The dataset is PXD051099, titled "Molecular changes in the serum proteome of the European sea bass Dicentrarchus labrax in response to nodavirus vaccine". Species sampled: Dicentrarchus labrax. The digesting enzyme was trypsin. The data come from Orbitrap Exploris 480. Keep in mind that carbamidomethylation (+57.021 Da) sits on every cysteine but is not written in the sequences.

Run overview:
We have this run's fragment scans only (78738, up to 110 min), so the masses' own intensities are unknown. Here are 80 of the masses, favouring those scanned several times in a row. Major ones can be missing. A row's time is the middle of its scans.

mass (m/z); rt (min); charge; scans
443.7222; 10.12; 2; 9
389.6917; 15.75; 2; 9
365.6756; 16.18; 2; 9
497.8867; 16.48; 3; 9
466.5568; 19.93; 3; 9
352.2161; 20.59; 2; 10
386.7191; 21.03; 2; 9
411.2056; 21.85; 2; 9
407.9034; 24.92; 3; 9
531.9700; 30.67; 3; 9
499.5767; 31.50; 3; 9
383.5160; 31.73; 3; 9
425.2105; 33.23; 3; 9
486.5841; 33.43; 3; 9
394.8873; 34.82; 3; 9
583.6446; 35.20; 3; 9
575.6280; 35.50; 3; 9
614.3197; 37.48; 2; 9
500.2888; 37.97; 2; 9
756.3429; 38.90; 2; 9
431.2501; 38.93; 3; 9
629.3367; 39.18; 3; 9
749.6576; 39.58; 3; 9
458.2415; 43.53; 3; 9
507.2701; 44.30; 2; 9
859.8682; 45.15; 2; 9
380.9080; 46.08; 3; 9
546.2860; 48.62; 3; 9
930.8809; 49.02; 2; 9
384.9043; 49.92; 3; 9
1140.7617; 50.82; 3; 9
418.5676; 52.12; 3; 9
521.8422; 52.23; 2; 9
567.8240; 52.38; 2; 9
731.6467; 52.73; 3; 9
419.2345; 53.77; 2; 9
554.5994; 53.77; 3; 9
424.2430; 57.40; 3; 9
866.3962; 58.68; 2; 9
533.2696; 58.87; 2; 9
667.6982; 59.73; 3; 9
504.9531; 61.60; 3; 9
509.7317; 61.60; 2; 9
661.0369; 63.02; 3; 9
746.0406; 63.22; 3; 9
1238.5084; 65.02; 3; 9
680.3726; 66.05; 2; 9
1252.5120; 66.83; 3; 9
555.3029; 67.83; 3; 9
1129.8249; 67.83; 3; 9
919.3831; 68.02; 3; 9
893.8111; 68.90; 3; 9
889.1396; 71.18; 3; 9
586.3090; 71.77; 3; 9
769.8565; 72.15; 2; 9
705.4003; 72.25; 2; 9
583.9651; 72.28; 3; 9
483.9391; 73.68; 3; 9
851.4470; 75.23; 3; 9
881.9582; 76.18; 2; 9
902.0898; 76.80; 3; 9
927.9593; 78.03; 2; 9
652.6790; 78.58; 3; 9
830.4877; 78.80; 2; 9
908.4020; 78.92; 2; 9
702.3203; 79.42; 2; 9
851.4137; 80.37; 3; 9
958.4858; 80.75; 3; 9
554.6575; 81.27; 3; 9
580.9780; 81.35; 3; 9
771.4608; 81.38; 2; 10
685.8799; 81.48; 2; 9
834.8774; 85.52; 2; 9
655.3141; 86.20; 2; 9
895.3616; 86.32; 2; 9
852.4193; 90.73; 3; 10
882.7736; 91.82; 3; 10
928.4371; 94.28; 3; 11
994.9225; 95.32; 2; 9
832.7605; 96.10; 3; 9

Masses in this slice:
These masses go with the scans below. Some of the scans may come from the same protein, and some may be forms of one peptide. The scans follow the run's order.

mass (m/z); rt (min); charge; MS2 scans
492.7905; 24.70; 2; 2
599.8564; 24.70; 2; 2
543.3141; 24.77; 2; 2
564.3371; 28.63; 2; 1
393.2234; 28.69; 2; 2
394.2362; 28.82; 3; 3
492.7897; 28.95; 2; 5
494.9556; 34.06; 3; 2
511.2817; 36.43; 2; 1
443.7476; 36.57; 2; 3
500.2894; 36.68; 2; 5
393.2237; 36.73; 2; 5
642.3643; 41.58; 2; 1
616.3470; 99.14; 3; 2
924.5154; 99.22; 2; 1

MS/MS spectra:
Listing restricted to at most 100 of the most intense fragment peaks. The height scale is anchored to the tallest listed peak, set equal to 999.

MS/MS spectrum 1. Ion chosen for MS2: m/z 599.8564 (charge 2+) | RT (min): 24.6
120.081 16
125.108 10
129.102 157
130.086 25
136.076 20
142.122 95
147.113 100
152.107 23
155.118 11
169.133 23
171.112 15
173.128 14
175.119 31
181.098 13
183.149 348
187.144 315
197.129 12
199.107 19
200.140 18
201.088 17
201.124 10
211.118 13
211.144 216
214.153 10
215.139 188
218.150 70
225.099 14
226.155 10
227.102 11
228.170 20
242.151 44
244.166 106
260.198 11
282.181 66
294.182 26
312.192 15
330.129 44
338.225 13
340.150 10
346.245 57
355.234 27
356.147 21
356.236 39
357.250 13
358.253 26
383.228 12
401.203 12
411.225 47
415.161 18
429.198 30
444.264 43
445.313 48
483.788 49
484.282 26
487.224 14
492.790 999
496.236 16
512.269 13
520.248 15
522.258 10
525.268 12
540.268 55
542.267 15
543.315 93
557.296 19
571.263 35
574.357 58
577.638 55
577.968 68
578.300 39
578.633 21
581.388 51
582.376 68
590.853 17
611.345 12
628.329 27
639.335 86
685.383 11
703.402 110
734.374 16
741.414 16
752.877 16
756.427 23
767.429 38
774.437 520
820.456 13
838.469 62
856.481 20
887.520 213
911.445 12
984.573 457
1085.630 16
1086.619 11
Labelled peaks:
147.113,y1
218.150,y2
346.245,y3
445.313,y4
574.357,y5
703.402,y6
774.437,y7
887.520,y8
444.264,y8²⁺
984.573,y9
492.790,y9²⁺
1085.630,y10
543.315,y10²⁺
215.139,b2
312.192,b3
129.102,y1-H2O
130.086,y1-NH3
200.140,y2-H2O
201.124,y2-NH3
685.383,y6-H2O
756.427,y7-H2O
483.788,y9-H2O²⁺
484.282,y9-NH3²⁺
197.129,b2-H2O
294.182,b3-H2O
187.144,a2
590.853,p-H2O²⁺
171.112,internal-TP-CO
181.098,internal-TP-H2O
183.149,internal-PL-CO
199.107,internal-TP
201.088,internal-AE
211.144,internal-PL
228.170,internal-VK
282.181,internal-PLA
330.129,internal-AEE
383.228,internal-TPLA
411.225,internal-PLAE
429.198,internal-AEEV
540.268,internal-PLAEE
639.335,internal-PLAEEV
ID: ITPLAEEVKAK
Certainty: 99%
Other possibilities: none found
From: Apolipoprotein A-I (LOC127362115, A0A8P4GDQ8)

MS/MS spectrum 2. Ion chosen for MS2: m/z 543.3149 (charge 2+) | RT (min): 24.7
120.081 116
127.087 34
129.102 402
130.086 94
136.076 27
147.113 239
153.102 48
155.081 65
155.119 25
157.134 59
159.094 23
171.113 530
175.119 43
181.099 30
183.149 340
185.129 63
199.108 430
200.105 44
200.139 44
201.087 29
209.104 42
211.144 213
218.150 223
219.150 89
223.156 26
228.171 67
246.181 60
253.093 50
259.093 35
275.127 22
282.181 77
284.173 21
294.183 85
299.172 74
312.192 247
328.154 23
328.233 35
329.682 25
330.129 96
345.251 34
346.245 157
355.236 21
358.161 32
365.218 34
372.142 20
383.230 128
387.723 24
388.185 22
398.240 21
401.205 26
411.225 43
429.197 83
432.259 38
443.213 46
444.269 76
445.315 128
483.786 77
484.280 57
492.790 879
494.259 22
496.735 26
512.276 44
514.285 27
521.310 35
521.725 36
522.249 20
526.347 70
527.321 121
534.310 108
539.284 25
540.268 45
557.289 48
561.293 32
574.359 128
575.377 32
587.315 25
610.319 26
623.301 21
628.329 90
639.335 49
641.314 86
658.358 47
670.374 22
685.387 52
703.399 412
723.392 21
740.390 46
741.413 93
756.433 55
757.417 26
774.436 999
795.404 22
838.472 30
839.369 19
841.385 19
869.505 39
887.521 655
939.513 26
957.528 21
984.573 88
Compared with scan 1, this peptide measures about 113.08 Da lighter. The peaks in common include scan 1's y4, y5, y6, y7, y8, y8²⁺, y9 and y9²⁺. Shifted by that mass: scan 1's b3 to 199.108 (b2 here).
Labelled peaks:
147.113,y1
218.150,y2
346.245,y3
445.315,y4
574.359,y5
703.399,y6
774.436,y7
387.723,y7²⁺
887.521,y8
444.269,y8²⁺
984.573,y9
492.790,y9²⁺
199.108,b2
312.192,b3
383.230,b4
512.276,b5
641.314,b6
740.390,b7
939.513,b9
129.102,y1-H2O
130.086,y1-NH3
200.139,y2-H2O
328.233,y3-H2O
685.387,y6-H2O
756.433,y7-H2O
757.417,y7-NH3
869.505,y8-H2O
483.786,y9-H2O²⁺
484.280,y9-NH3²⁺
181.099,b2-H2O
294.183,b3-H2O
365.218,b4-H2O
494.259,b5-H2O
623.301,b6-H2O
171.113,a2
355.236,a4
534.310,p-H2O²⁺
157.134,internal-LA-CO
183.149,internal-PL-CO
185.129,internal-LA
201.087,internal-AE
211.144,internal-PL
228.171,internal-VK
259.093,internal-EE
282.181,internal-PLA
330.129,internal-AEE
358.161,internal-EEV
411.225,internal-PLAE
429.197,internal-AEEV
443.213,internal-LAEE
540.268,internal-PLAEE
639.335,internal-PLAEEV
ID: TPLAEEVKAK
Certainty: 99%
Other possibilities: none found
From: Apolipoprotein A-I (LOC127362115, A0A8P4GDQ8)

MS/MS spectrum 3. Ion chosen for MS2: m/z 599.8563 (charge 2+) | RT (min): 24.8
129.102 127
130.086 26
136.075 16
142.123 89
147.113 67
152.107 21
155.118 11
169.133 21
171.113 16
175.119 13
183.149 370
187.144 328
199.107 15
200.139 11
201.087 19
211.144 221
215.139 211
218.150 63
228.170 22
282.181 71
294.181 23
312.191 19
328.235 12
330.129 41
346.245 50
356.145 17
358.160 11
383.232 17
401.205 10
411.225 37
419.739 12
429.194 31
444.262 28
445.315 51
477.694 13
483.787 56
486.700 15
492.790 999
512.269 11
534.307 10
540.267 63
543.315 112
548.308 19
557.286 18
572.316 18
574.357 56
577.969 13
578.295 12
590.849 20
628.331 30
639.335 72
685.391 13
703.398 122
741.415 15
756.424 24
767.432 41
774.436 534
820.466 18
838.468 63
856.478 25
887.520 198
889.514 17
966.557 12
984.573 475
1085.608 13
The same precursor as scan 1 and at about the same time. Shared peaks include that scan's y5, y6, y7, y8, y8²⁺, y9, y9²⁺ and y10²⁺.
Labelled peaks:
147.113,y1
218.150,y2
346.245,y3
445.315,y4
574.357,y5
703.398,y6
774.436,y7
887.520,y8
444.262,y8²⁺
984.573,y9
492.790,y9²⁺
543.315,y10²⁺
215.139,b2
312.191,b3
129.102,y1-H2O
130.086,y1-NH3
200.139,y2-H2O
328.235,y3-H2O
685.391,y6-H2O
756.424,y7-H2O
966.557,y9-H2O
483.787,y9-H2O²⁺
534.307,y10-H2O²⁺
294.181,b3-H2O
187.144,a2
590.849,p-H2O²⁺
171.113,internal-TP-CO
183.149,internal-PL-CO
199.107,internal-TP
201.087,internal-AE
211.144,internal-PL
228.170,internal-VK
282.181,internal-PLA
330.129,internal-AEE
358.160,internal-EEV
383.232,internal-TPLA
411.225,internal-PLAE
540.267,internal-PLAEE
639.335,internal-PLAEEV
ID: ITPLAEEVKAK
Certainty: 99%
Other possibilities: none found
From: Apolipoprotein A-I (LOC127362115, A0A8P4GDQ8)

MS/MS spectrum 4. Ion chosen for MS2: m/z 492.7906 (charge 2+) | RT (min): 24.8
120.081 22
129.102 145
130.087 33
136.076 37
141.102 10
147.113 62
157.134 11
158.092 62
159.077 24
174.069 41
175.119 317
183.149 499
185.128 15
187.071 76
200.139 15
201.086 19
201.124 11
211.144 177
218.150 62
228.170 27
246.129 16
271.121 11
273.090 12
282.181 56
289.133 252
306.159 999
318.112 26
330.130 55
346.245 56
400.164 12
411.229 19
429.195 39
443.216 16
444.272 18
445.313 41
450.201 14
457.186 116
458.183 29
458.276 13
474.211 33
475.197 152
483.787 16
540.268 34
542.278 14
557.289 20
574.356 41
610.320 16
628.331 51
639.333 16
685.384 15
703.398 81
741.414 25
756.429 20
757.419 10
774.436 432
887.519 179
Relative to scan 2, this peptide measures about 101.05 Da lighter. Recurring here: scan 2's y1, y2, y3, y4, y5, y6, y7 and y8. Moved by the same mass: that scan's b3 to 211.144 (b2 here), b4 to 282.181 (b3 here), b6 to 540.268 (b5 here), b7 to 639.333 (b6 here).
Labelled peaks:
147.113,y1
218.150,y2
346.245,y3
445.313,y4
574.356,y5
703.398,y6
774.436,y7
887.519,y8
211.144,b2
282.181,b3
540.268,b5
639.333,b6
129.102,y1-H2O
130.087,y1-NH3
200.139,y2-H2O
201.124,y2-NH3
685.384,y6-H2O
756.429,y7-H2O
183.149,a2
483.787,p-H2O²⁺
157.134,internal-LA-CO
185.128,internal-LA
201.086,internal-AE
228.170,internal-VK
330.130,internal-AEE
429.195,internal-AEEV
443.216,internal-LAEE
ID: PLAEEVKAK
Certainty: 99%
Other possibilities: none found
From: Apolipoprotein A-I (LOC127362115, A0A8P4GDQ8)

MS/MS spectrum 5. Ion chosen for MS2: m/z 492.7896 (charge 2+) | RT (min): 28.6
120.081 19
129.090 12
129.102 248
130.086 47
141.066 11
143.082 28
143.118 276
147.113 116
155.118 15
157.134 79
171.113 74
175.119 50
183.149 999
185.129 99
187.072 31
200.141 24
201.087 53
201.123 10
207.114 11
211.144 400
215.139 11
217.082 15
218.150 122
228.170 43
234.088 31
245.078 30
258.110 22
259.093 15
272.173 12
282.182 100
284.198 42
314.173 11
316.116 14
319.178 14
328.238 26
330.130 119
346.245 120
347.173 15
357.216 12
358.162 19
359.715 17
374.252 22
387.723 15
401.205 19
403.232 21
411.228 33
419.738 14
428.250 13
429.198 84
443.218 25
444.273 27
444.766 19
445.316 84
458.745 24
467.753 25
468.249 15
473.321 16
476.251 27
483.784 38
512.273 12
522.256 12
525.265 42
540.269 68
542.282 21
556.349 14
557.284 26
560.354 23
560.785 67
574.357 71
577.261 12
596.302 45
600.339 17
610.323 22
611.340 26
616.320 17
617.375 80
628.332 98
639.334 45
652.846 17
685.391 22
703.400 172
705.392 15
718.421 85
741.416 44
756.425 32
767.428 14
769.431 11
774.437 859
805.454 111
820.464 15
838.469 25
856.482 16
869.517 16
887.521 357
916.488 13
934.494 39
The same precursor as scan 4, but 4 min later. The peaks in common include that scan's y1, y2, y3, y4, y5, y6, y7 and y8.
Labelled peaks:
147.113,y1
218.150,y2
346.245,y3
445.316,y4
574.357,y5
703.400,y6
774.437,y7
387.723,y7²⁺
887.521,y8
211.144,b2
282.182,b3
411.228,b4
540.269,b5
639.334,b6
767.428,b7
838.469,b8
419.738,b8²⁺
129.102,y1-H2O
130.086,y1-NH3
200.141,y2-H2O
201.123,y2-NH3
328.238,y3-H2O
556.349,y5-H2O
685.391,y6-H2O
756.425,y7-H2O
869.517,y8-H2O
522.256,b5-H2O
820.464,b8-H2O
183.149,a2
512.273,a5
611.340,a6
483.784,p-H2O²⁺
157.134,internal-LA-CO
185.129,internal-LA
201.087,internal-AE
228.170,internal-VK
259.093,internal-EE
314.173,internal-LAE
330.130,internal-AEE
357.216,internal-EVK
358.162,internal-EEV
428.250,internal-EVKA
429.198,internal-AEEV
443.218,internal-LAEE
ID: PLAEEVKAK
Certainty: 99%
Other possibilities: none found
From: Apolipoprotein A-I (LOC127362115, A0A8P4GDQ8)

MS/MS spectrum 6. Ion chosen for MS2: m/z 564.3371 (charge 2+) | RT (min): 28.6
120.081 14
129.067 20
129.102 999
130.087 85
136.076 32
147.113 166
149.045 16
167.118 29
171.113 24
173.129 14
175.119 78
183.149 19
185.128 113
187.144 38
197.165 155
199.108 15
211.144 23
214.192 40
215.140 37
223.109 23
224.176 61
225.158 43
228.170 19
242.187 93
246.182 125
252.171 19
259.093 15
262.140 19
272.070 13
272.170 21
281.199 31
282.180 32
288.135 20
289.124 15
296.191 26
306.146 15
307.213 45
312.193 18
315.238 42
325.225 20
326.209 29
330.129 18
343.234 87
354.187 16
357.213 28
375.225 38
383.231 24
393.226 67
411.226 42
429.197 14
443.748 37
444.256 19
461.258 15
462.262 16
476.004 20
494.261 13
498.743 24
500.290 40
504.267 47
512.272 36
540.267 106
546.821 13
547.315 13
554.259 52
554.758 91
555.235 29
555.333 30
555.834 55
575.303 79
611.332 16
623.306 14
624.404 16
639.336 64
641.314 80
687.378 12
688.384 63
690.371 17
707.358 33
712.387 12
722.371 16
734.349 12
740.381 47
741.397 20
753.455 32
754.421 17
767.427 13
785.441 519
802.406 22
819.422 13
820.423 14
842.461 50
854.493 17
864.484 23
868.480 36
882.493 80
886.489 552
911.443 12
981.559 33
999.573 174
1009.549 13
Labelled peaks:
147.113,y1
246.182,y2
375.225,y3
504.267,y4
575.303,y5
688.384,y6
785.441,y7
393.226,y7²⁺
886.489,y8
443.748,y8²⁺
999.573,y9
500.290,y9²⁺
242.187,b2
343.234,b3
624.404,b6
753.455,b7
882.493,b8
981.559,b9
129.102,y1-H2O
130.087,y1-NH3
228.170,y2-H2O
357.213,y3-H2O
767.427,y7-H2O
868.480,y8-H2O
224.176,b2-H2O
225.158,b2-NH3
325.225,b3-H2O
326.209,b3-NH3
864.484,b8-H2O
214.192,a2
315.238,a3
854.493,a8
555.333,p-H2O²⁺
171.113,internal-TP-CO
183.149,internal-PL-CO
185.128,internal-LA
187.144,internal-IT-CO
199.108,internal-TP
211.144,internal-PL
215.140,internal-IT
259.093,internal-EE
282.180,internal-PLA
312.193,internal-ITP
330.129,internal-AEE
383.231,internal-TPLA
411.226,internal-PLAE
429.197,internal-AEEV
540.267,internal-PLAEE
639.336,internal-PLAEEV
ID: KITPLAEEVK
Certainty: 99%
Other possibilities: none found
From: Apolipoprotein A-I (LOC127362115, A0A8P4GDQ8)

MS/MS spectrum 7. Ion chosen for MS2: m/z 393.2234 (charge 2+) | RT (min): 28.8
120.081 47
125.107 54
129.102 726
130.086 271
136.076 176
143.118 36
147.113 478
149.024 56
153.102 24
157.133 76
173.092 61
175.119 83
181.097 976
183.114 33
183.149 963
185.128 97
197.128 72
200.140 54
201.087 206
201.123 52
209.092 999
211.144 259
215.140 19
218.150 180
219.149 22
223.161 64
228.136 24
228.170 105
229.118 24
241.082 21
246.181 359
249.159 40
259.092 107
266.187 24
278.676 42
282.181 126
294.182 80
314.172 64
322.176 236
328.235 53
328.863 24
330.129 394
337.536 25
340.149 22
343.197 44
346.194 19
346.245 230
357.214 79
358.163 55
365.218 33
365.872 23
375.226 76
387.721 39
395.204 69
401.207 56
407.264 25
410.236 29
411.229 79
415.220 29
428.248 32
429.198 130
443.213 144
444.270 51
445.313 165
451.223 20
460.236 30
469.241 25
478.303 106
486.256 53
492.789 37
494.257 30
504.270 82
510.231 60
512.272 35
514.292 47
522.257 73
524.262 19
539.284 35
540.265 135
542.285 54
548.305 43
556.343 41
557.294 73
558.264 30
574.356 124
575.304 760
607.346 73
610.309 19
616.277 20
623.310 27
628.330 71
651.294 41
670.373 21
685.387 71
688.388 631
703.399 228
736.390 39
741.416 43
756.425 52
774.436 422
Compared with scan 5, the neutral mass is about 199.13 Da lighter. Shared peaks include scan 5's b2, b3, b5 and y1. Shifted by that mass: that scan's y4 to 246.181 (y2 here), y5 to 375.226 (y3 here), y6 to 504.270 (y4 here), y7 to 575.304 (y5 here), y8 to 688.388 (y6 here).
Labelled peaks:
147.113,y1
246.181,y2
375.226,y3
504.270,y4
575.304,y5
688.388,y6
211.144,b2
282.181,b3
540.265,b5
129.102,y1-H2O
130.086,y1-NH3
228.170,y2-H2O
357.214,y3-H2O
486.256,y4-H2O
557.294,y5-H2O
670.373,y6-H2O
522.257,b5-H2O
183.149,a2
512.272,a5
314.172,internal-LAE
330.129,internal-AEE
340.149,internal-EEV-H2O
358.163,internal-EEV
429.198,internal-AEEV
443.213,internal-LAEE
ID: PLAEEVK
Certainty: 99%
Other possibilities: none found
From: Apolipoprotein A-I (LOC127362115, A0A8P4GDQ8)

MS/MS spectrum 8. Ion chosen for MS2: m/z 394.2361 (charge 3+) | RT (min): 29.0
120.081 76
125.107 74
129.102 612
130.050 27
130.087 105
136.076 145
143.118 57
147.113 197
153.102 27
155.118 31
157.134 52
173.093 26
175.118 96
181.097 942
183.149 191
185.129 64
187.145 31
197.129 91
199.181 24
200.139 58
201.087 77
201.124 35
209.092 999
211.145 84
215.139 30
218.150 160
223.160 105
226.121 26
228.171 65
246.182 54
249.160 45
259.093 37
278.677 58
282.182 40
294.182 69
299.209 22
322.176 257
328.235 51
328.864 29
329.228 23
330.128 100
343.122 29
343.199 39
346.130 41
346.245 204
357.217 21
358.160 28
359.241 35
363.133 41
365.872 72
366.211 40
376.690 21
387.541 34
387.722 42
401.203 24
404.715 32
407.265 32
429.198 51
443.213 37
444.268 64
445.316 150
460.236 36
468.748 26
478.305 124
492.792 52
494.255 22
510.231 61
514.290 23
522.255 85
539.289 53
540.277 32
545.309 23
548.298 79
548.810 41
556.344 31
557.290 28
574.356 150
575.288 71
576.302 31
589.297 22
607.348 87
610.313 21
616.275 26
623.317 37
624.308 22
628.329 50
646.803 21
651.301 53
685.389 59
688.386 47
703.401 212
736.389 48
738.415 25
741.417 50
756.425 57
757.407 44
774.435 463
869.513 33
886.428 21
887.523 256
Against scan 3, this peptide measures about 18.01 Da lighter. The peaks in common include that scan's y3, y4, y5, y6, y7, y8, y8²⁺ and y9²⁺. Moved by the same mass: scan 3's b2 to 197.129, b3 to 294.182.
Labelled peaks:
147.113,y1
218.150,y2
346.245,y3
445.316,y4
223.160,y4²⁺
574.356,y5
703.401,y6
774.435,y7
387.722,y7²⁺
887.523,y8
444.268,y8²⁺
492.792,y9²⁺
328.864,y9³⁺
197.129,b2
294.182,b3
407.265,b4
478.305,b5
607.348,b6
736.389,b7
129.102,y1-H2O
130.087,y1-NH3
200.139,y2-H2O
201.124,y2-NH3
328.235,y3-H2O
556.344,y5-H2O
278.677,y5-H2O²⁺
685.389,y6-H2O
343.199,y6-H2O²⁺
756.425,y7-H2O
757.407,y7-NH3
869.513,y8-H2O
282.182,internal-PLA
299.209,internal-VKA
330.128,internal-AEE
358.160,internal-EEV
429.198,internal-AEEV
443.213,internal-LAEE
ID: IT(-h2o)PLAEEVKAK
Certainty: 90%
Other possibilities: none found
From: Apolipoprotein A-I (LOC127362115, A0A8P4GDQ8)

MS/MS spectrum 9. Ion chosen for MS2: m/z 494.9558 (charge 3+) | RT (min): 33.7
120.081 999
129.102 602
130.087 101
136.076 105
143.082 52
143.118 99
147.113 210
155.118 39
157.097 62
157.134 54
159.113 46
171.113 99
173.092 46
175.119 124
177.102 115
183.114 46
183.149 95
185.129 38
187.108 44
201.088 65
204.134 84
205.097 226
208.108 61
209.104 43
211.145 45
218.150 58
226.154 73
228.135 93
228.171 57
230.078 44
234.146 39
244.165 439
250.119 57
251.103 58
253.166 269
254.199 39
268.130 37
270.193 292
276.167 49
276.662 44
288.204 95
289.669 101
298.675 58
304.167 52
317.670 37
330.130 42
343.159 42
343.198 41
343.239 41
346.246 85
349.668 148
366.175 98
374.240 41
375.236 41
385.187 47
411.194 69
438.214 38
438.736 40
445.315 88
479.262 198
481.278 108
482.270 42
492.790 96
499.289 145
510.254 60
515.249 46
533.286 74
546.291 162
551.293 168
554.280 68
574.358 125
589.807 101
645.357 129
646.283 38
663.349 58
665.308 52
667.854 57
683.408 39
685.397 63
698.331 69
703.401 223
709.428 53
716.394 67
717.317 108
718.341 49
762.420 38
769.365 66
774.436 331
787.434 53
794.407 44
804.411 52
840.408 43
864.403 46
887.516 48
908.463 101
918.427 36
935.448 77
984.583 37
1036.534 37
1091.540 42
Against scan 1, this peptide measures about 284.15 Da heavier. Recurring here: that scan's y3, y4, y5, y6, y7, y8, y9 and y9²⁺. Shifted by that mass: that scan's b2 to 499.289 (b4 here).
Labelled peaks:
147.113,y1
218.150,y2
346.246,y3
445.315,y4
574.358,y5
703.401,y6
774.436,y7
887.516,y8
984.583,y9
492.790,y9²⁺
143.082,b2²⁺
499.289,b4
298.675,b5²⁺
709.428,b6
129.102,y1-H2O
130.087,y1-NH3
685.397,y6-H2O
343.198,y6-H2O²⁺
268.130,b2-NH3
481.278,b4-H2O
482.270,b4-NH3
289.669,b5-H2O²⁺
330.130,internal-AEE
ID: (ac)-NKITPLAEEVKAK
Certainty: 90%
Other possibilities: none found
From: Apolipoprotein A-I (LOC127362115, A0A8P4GDQ8)

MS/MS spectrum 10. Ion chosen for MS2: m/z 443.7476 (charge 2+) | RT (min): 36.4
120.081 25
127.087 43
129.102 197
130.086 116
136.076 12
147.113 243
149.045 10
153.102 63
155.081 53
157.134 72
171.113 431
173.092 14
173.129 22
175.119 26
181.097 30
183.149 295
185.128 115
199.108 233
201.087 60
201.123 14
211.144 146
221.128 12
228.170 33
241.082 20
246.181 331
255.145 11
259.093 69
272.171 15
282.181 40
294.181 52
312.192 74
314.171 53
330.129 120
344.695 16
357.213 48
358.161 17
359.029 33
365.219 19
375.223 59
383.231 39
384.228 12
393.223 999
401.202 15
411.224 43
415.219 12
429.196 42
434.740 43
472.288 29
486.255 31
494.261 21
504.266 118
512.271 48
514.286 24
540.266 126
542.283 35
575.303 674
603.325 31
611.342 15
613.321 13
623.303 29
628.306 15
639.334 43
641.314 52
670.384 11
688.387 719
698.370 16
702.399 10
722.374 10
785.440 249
Against scan 7, the neutral mass is about 101.05 Da heavier. Shared peaks include that scan's y1, y2, y3, y4, y5 and y6. Shifted by that mass: that scan's b2 to 312.192 (b3 here), b3 to 383.231 (b4 here), b5 to 641.314 (b6 here).
Labelled peaks:
147.113,y1
246.181,y2
375.223,y3
504.266,y4
575.303,y5
688.387,y6
344.695,y6²⁺
785.440,y7
393.223,y7²⁺
199.108,b2
312.192,b3
383.231,b4
512.271,b5
641.314,b6
129.102,y1-H2O
130.086,y1-NH3
228.170,y2-H2O
357.213,y3-H2O
486.255,y4-H2O
670.384,y6-H2O
181.097,b2-H2O
294.181,b3-H2O
365.219,b4-H2O
494.261,b5-H2O
623.303,b6-H2O
722.374,b7-H2O
171.113,a2
613.321,a6
434.740,p-H2O²⁺
157.134,internal-LA-CO
173.092,internal-AE-CO
183.149,internal-PL-CO
185.128,internal-LA
201.087,internal-AE
211.144,internal-PL
241.082,internal-EE-H2O
259.093,internal-EE
282.181,internal-PLA
314.171,internal-LAE
330.129,internal-AEE
358.161,internal-EEV
411.224,internal-PLAE
429.196,internal-AEEV
540.266,internal-PLAEE
639.334,internal-PLAEEV
ID: TPLAEEVK
Certainty: 99%
Other possibilities: none found
From: Apolipoprotein A-I (LOC127362115, A0A8P4GDQ8)

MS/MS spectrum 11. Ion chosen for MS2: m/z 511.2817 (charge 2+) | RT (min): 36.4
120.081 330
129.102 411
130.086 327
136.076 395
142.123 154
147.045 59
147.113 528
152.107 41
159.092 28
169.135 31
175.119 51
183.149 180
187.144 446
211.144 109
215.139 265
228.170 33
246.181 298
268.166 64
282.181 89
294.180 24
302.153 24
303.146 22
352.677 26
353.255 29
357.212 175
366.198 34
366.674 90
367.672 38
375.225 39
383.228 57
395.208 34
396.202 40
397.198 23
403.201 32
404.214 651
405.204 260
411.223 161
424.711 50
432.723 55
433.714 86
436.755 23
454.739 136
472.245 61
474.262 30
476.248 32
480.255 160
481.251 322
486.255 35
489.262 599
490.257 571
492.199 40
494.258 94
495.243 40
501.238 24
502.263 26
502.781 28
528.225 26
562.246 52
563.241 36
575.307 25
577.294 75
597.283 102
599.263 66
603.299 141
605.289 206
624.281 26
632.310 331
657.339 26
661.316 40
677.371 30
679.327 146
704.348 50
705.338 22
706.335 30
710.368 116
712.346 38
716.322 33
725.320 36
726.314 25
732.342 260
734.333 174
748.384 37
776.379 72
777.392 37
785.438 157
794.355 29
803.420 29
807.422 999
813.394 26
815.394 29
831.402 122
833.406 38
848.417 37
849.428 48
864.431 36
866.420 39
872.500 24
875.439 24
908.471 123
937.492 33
Against scan 6, the neutral mass is about 106.11 Da lighter. The peaks in common include that scan's y1, y2 and y3. Shifted by that mass: scan 6's b8 to 776.379 (b7 here).
Labelled peaks:
147.113,y1
246.181,y2
375.225,y3
597.283,y5
710.368,y6
807.422,y7
404.214,y7²⁺
908.471,y8
454.739,y8²⁺
215.139,b2
776.379,b7
129.102,y1-H2O
130.086,y1-NH3
228.170,y2-H2O
357.212,y3-H2O
395.208,y7-H2O²⁺
294.180,b3-H2O
187.144,a2
748.384,a7
282.181,internal-PLA
383.228,internal-TPLA
562.246,internal-PLAE(na)E
661.316,internal-PLAE(na)EV
ID: ITPLAEEVK with a sodium ion in place of a proton (+21.982 Da); the site is not settled
Certainty: 90%
Other possibilities: none found
From: Apolipoprotein A-I (LOC127362115, A0A8P4GDQ8)

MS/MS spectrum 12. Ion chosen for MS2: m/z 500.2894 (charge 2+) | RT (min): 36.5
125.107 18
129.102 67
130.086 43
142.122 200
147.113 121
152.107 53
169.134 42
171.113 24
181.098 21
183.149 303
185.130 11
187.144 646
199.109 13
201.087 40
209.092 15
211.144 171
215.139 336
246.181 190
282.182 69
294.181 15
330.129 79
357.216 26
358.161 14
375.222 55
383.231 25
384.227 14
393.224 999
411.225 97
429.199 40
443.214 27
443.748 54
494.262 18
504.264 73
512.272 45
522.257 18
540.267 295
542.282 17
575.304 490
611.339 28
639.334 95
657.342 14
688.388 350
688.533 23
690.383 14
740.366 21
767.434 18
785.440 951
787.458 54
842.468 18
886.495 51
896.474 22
Relative to scan 11, this peptide measures about 21.98 Da lighter. The peaks in common include scan 11's b2, y1, y2 and y3. Moved by the same mass, divided by the ion's charge: scan 11's y5 to 575.304, y6 to 688.388, y7 to 785.440, y7²⁺ to 393.224, y8 to 886.495.
Labelled peaks:
147.113,y1
246.181,y2
375.222,y3
504.264,y4
575.304,y5
688.388,y6
785.440,y7
393.224,y7²⁺
886.495,y8
443.748,y8²⁺
215.139,b2
129.102,y1-H2O
130.086,y1-NH3
357.216,y3-H2O
767.434,y7-H2O
294.181,b3-H2O
187.144,a2
171.113,internal-TP-CO
181.098,internal-TP-H2O
183.149,internal-PL-CO
185.130,internal-LA
199.109,internal-TP
201.087,internal-AE
211.144,internal-PL
282.182,internal-PLA
330.129,internal-AEE
358.161,internal-EEV
383.231,internal-TPLA
411.225,internal-PLAE
429.199,internal-AEEV
443.214,internal-LAEE
540.267,internal-PLAEE
639.334,internal-PLAEEV
ID: ITPLAEEVK
Certainty: 99%
Other possibilities: none found
From: Apolipoprotein A-I (LOC127362115, A0A8P4GDQ8)

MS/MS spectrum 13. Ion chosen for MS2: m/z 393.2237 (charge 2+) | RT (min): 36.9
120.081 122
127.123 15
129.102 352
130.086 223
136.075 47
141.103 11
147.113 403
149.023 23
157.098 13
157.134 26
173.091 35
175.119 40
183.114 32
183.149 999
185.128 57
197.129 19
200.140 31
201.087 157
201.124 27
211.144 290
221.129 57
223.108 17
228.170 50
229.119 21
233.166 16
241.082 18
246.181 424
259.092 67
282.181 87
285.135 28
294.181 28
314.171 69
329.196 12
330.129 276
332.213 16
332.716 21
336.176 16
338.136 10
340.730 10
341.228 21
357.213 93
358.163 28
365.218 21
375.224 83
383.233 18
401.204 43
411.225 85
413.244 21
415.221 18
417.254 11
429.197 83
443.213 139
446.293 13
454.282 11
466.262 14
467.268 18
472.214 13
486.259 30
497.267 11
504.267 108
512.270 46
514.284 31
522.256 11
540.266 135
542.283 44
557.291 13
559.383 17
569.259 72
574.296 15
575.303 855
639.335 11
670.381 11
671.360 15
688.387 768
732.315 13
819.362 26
The same precursor as scan 7, but 8 min later. Shared peaks include scan 7's b3, b5, y1, y2, y3, y4, y5 and y6.
Labelled peaks:
147.113,y1
246.181,y2
375.224,y3
504.267,y4
575.303,y5
688.387,y6
211.144,b2
282.181,b3
411.225,b4
540.266,b5
639.335,b6
129.102,y1-H2O
130.086,y1-NH3
228.170,y2-H2O
357.213,y3-H2O
486.259,y4-H2O
557.291,y5-H2O
670.381,y6-H2O
671.360,y6-NH3
522.256,b5-H2O
183.149,a2
512.270,a5
157.134,internal-LA-CO
173.091,internal-AE-CO
185.128,internal-LA
201.087,internal-AE
201.124,internal-EV-CO
229.119,internal-EV
241.082,internal-EE-H2O
259.092,internal-EE
314.171,internal-LAE
330.129,internal-AEE
358.163,internal-EEV
429.197,internal-AEEV
443.213,internal-LAEE
ID: PLAEEVK
Certainty: 99%
Other possibilities: none found
From: Apolipoprotein A-I (LOC127362115, A0A8P4GDQ8)

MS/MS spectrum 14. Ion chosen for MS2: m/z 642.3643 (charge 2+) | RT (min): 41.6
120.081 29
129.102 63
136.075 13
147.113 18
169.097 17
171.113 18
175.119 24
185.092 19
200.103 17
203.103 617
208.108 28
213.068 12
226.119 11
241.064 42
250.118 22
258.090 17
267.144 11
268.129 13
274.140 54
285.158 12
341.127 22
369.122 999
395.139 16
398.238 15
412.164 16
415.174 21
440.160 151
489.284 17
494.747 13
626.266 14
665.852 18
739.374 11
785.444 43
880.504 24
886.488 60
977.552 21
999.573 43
Labelled peaks:
147.113,y1
785.444,y7
886.488,y8
999.573,y9
285.158,b2
398.238,b3
129.102,y1-H2O
267.144,b2-H2O
268.129,b2-NH3
ID: (ac)-NKITPLAEEVK
Certainty: 35%
Other possibilities: none found
From: Apolipoprotein A-I (LOC127362115, A0A8P4GDQ8), if the peptide is right

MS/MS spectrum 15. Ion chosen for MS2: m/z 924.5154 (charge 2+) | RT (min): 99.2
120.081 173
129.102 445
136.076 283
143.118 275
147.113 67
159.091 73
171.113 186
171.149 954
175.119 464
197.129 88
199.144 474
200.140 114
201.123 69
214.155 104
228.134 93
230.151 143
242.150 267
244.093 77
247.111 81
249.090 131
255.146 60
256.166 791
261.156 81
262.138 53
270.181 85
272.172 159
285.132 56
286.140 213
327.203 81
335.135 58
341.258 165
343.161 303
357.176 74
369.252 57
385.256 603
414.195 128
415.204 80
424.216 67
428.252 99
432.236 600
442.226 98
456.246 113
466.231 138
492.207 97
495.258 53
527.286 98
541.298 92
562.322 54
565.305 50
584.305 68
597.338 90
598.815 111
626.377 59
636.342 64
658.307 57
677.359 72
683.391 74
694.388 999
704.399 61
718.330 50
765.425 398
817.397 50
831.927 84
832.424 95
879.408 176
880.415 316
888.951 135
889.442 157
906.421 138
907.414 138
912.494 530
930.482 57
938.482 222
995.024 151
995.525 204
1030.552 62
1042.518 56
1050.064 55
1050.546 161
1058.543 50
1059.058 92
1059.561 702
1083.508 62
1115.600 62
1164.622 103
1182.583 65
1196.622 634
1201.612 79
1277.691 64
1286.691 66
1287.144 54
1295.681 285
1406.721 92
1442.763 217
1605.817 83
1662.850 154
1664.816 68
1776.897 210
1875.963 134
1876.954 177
Labelled peaks:
261.156,y2
562.322,y5
704.399,y7
1164.622,y11
1277.691,y12
200.140,b2
1030.552,b9
120.081,imm(F)
ID: AKLQEIFEAIAASITKN isolated at M+1
Certainty: 30%
Other possibilities: none found
From: Apolipoprotein A-I (LOC127362115, A0A8P4GDQ8), if the peptide is right

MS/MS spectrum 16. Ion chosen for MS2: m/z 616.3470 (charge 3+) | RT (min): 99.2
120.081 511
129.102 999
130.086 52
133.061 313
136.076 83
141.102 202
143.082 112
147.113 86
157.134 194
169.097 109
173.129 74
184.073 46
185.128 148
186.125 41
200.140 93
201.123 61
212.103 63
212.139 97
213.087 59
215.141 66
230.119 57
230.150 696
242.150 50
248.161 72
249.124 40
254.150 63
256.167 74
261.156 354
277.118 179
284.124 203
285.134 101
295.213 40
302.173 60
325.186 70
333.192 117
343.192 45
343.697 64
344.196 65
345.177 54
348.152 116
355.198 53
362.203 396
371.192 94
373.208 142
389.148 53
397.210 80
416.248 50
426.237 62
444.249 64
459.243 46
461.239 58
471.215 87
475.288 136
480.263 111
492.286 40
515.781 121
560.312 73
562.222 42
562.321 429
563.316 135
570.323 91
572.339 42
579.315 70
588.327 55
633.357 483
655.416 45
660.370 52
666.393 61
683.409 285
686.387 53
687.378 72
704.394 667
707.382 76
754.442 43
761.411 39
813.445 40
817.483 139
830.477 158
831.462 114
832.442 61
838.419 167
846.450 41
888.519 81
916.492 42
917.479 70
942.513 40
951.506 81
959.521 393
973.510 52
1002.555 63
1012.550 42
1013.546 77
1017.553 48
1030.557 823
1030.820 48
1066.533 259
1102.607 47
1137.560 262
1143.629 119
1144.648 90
Labelled peaks:
133.061,y1
261.156,y2
362.203,y3
475.288,y4
562.321,y5
633.357,y6
704.394,y7
817.483,y8
888.519,y9
1017.553,y10
200.140,b2
570.323,b5
683.409,b6
830.477,b7
959.521,b8
480.263,b8²⁺
1030.557,b9
515.781,b9²⁺
344.196,y3-H2O
345.177,y3-NH3
686.387,y7-H2O
343.697,y7-H2O²⁺
295.213,b3-H2O
212.139,b4-H2O²⁺
813.445,b7-NH3
1012.550,b9-H2O
563.316,b10-H2O²⁺
655.416,a6
1002.555,a9
143.082,internal-AA
157.134,internal-AI-CO
173.129,internal-SI-CO
185.128,internal-AI
201.123,internal-SI
215.141,internal-IT
230.150,internal-TK
242.150,internal-LQ
249.124,internal-FE-CO
256.167,internal-AIA
277.118,internal-FE
302.173,internal-SIT
371.192,internal-LQE
373.208,internal-ASIT
461.239,internal-IFEA
120.081,imm(F)
ID: AKLQEIFEAIAASITKN
Certainty: 99%
Other possibilities: none found
From: Apolipoprotein A-I (LOC127362115, A0A8P4GDQ8)

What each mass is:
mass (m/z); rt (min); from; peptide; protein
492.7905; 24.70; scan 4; PLAEEVKAK; Apolipoprotein A-I (A0A8P4GDQ8)
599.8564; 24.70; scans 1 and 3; ITPLAEEVKAK; Apolipoprotein A-I (A0A8P4GDQ8)
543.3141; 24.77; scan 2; TPLAEEVKAK; Apolipoprotein A-I (A0A8P4GDQ8)
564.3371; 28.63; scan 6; KITPLAEEVK; Apolipoprotein A-I (A0A8P4GDQ8)
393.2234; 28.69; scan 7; PLAEEVK; Apolipoprotein A-I (A0A8P4GDQ8)
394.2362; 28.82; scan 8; IT(-h2o)PLAEEVKAK; Apolipoprotein A-I (A0A8P4GDQ8)
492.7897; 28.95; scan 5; PLAEEVKAK; Apolipoprotein A-I (A0A8P4GDQ8)
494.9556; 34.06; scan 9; (ac)-NKITPLAEEVKAK; Apolipoprotein A-I (A0A8P4GDQ8)
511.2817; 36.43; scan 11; ITPLAEEVK and a sodium ion in place of a proton (+21.982 Da), position not fixed by the fragments; Apolipoprotein A-I (A0A8P4GDQ8)
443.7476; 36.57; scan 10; TPLAEEVK; Apolipoprotein A-I (A0A8P4GDQ8)
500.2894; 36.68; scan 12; ITPLAEEVK; Apolipoprotein A-I (A0A8P4GDQ8)
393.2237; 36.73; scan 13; PLAEEVK; Apolipoprotein A-I (A0A8P4GDQ8)
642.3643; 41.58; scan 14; (ac)-NKITPLAEEVK (only a guess); Apolipoprotein A-I (A0A8P4GDQ8), if the peptide is right
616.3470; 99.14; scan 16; AKLQEIFEAIAASITKN; Apolipoprotein A-I (A0A8P4GDQ8)
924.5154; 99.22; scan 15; AKLQEIFEAIAASITKN isolated at M+1 (only a guess); Apolipoprotein A-I (A0A8P4GDQ8), if the peptide is right

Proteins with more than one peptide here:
- Scans 1, 2, 3, 4, 5, 6, 7, 8, 9, 10, 11, 12, 13 and 16: 9 peptides of Apolipoprotein A-I (LOC127362115, A0A8P4GDQ8). These scans cover residues 236-263 of its 263 residues. Scans 14 and 15 may belong here too.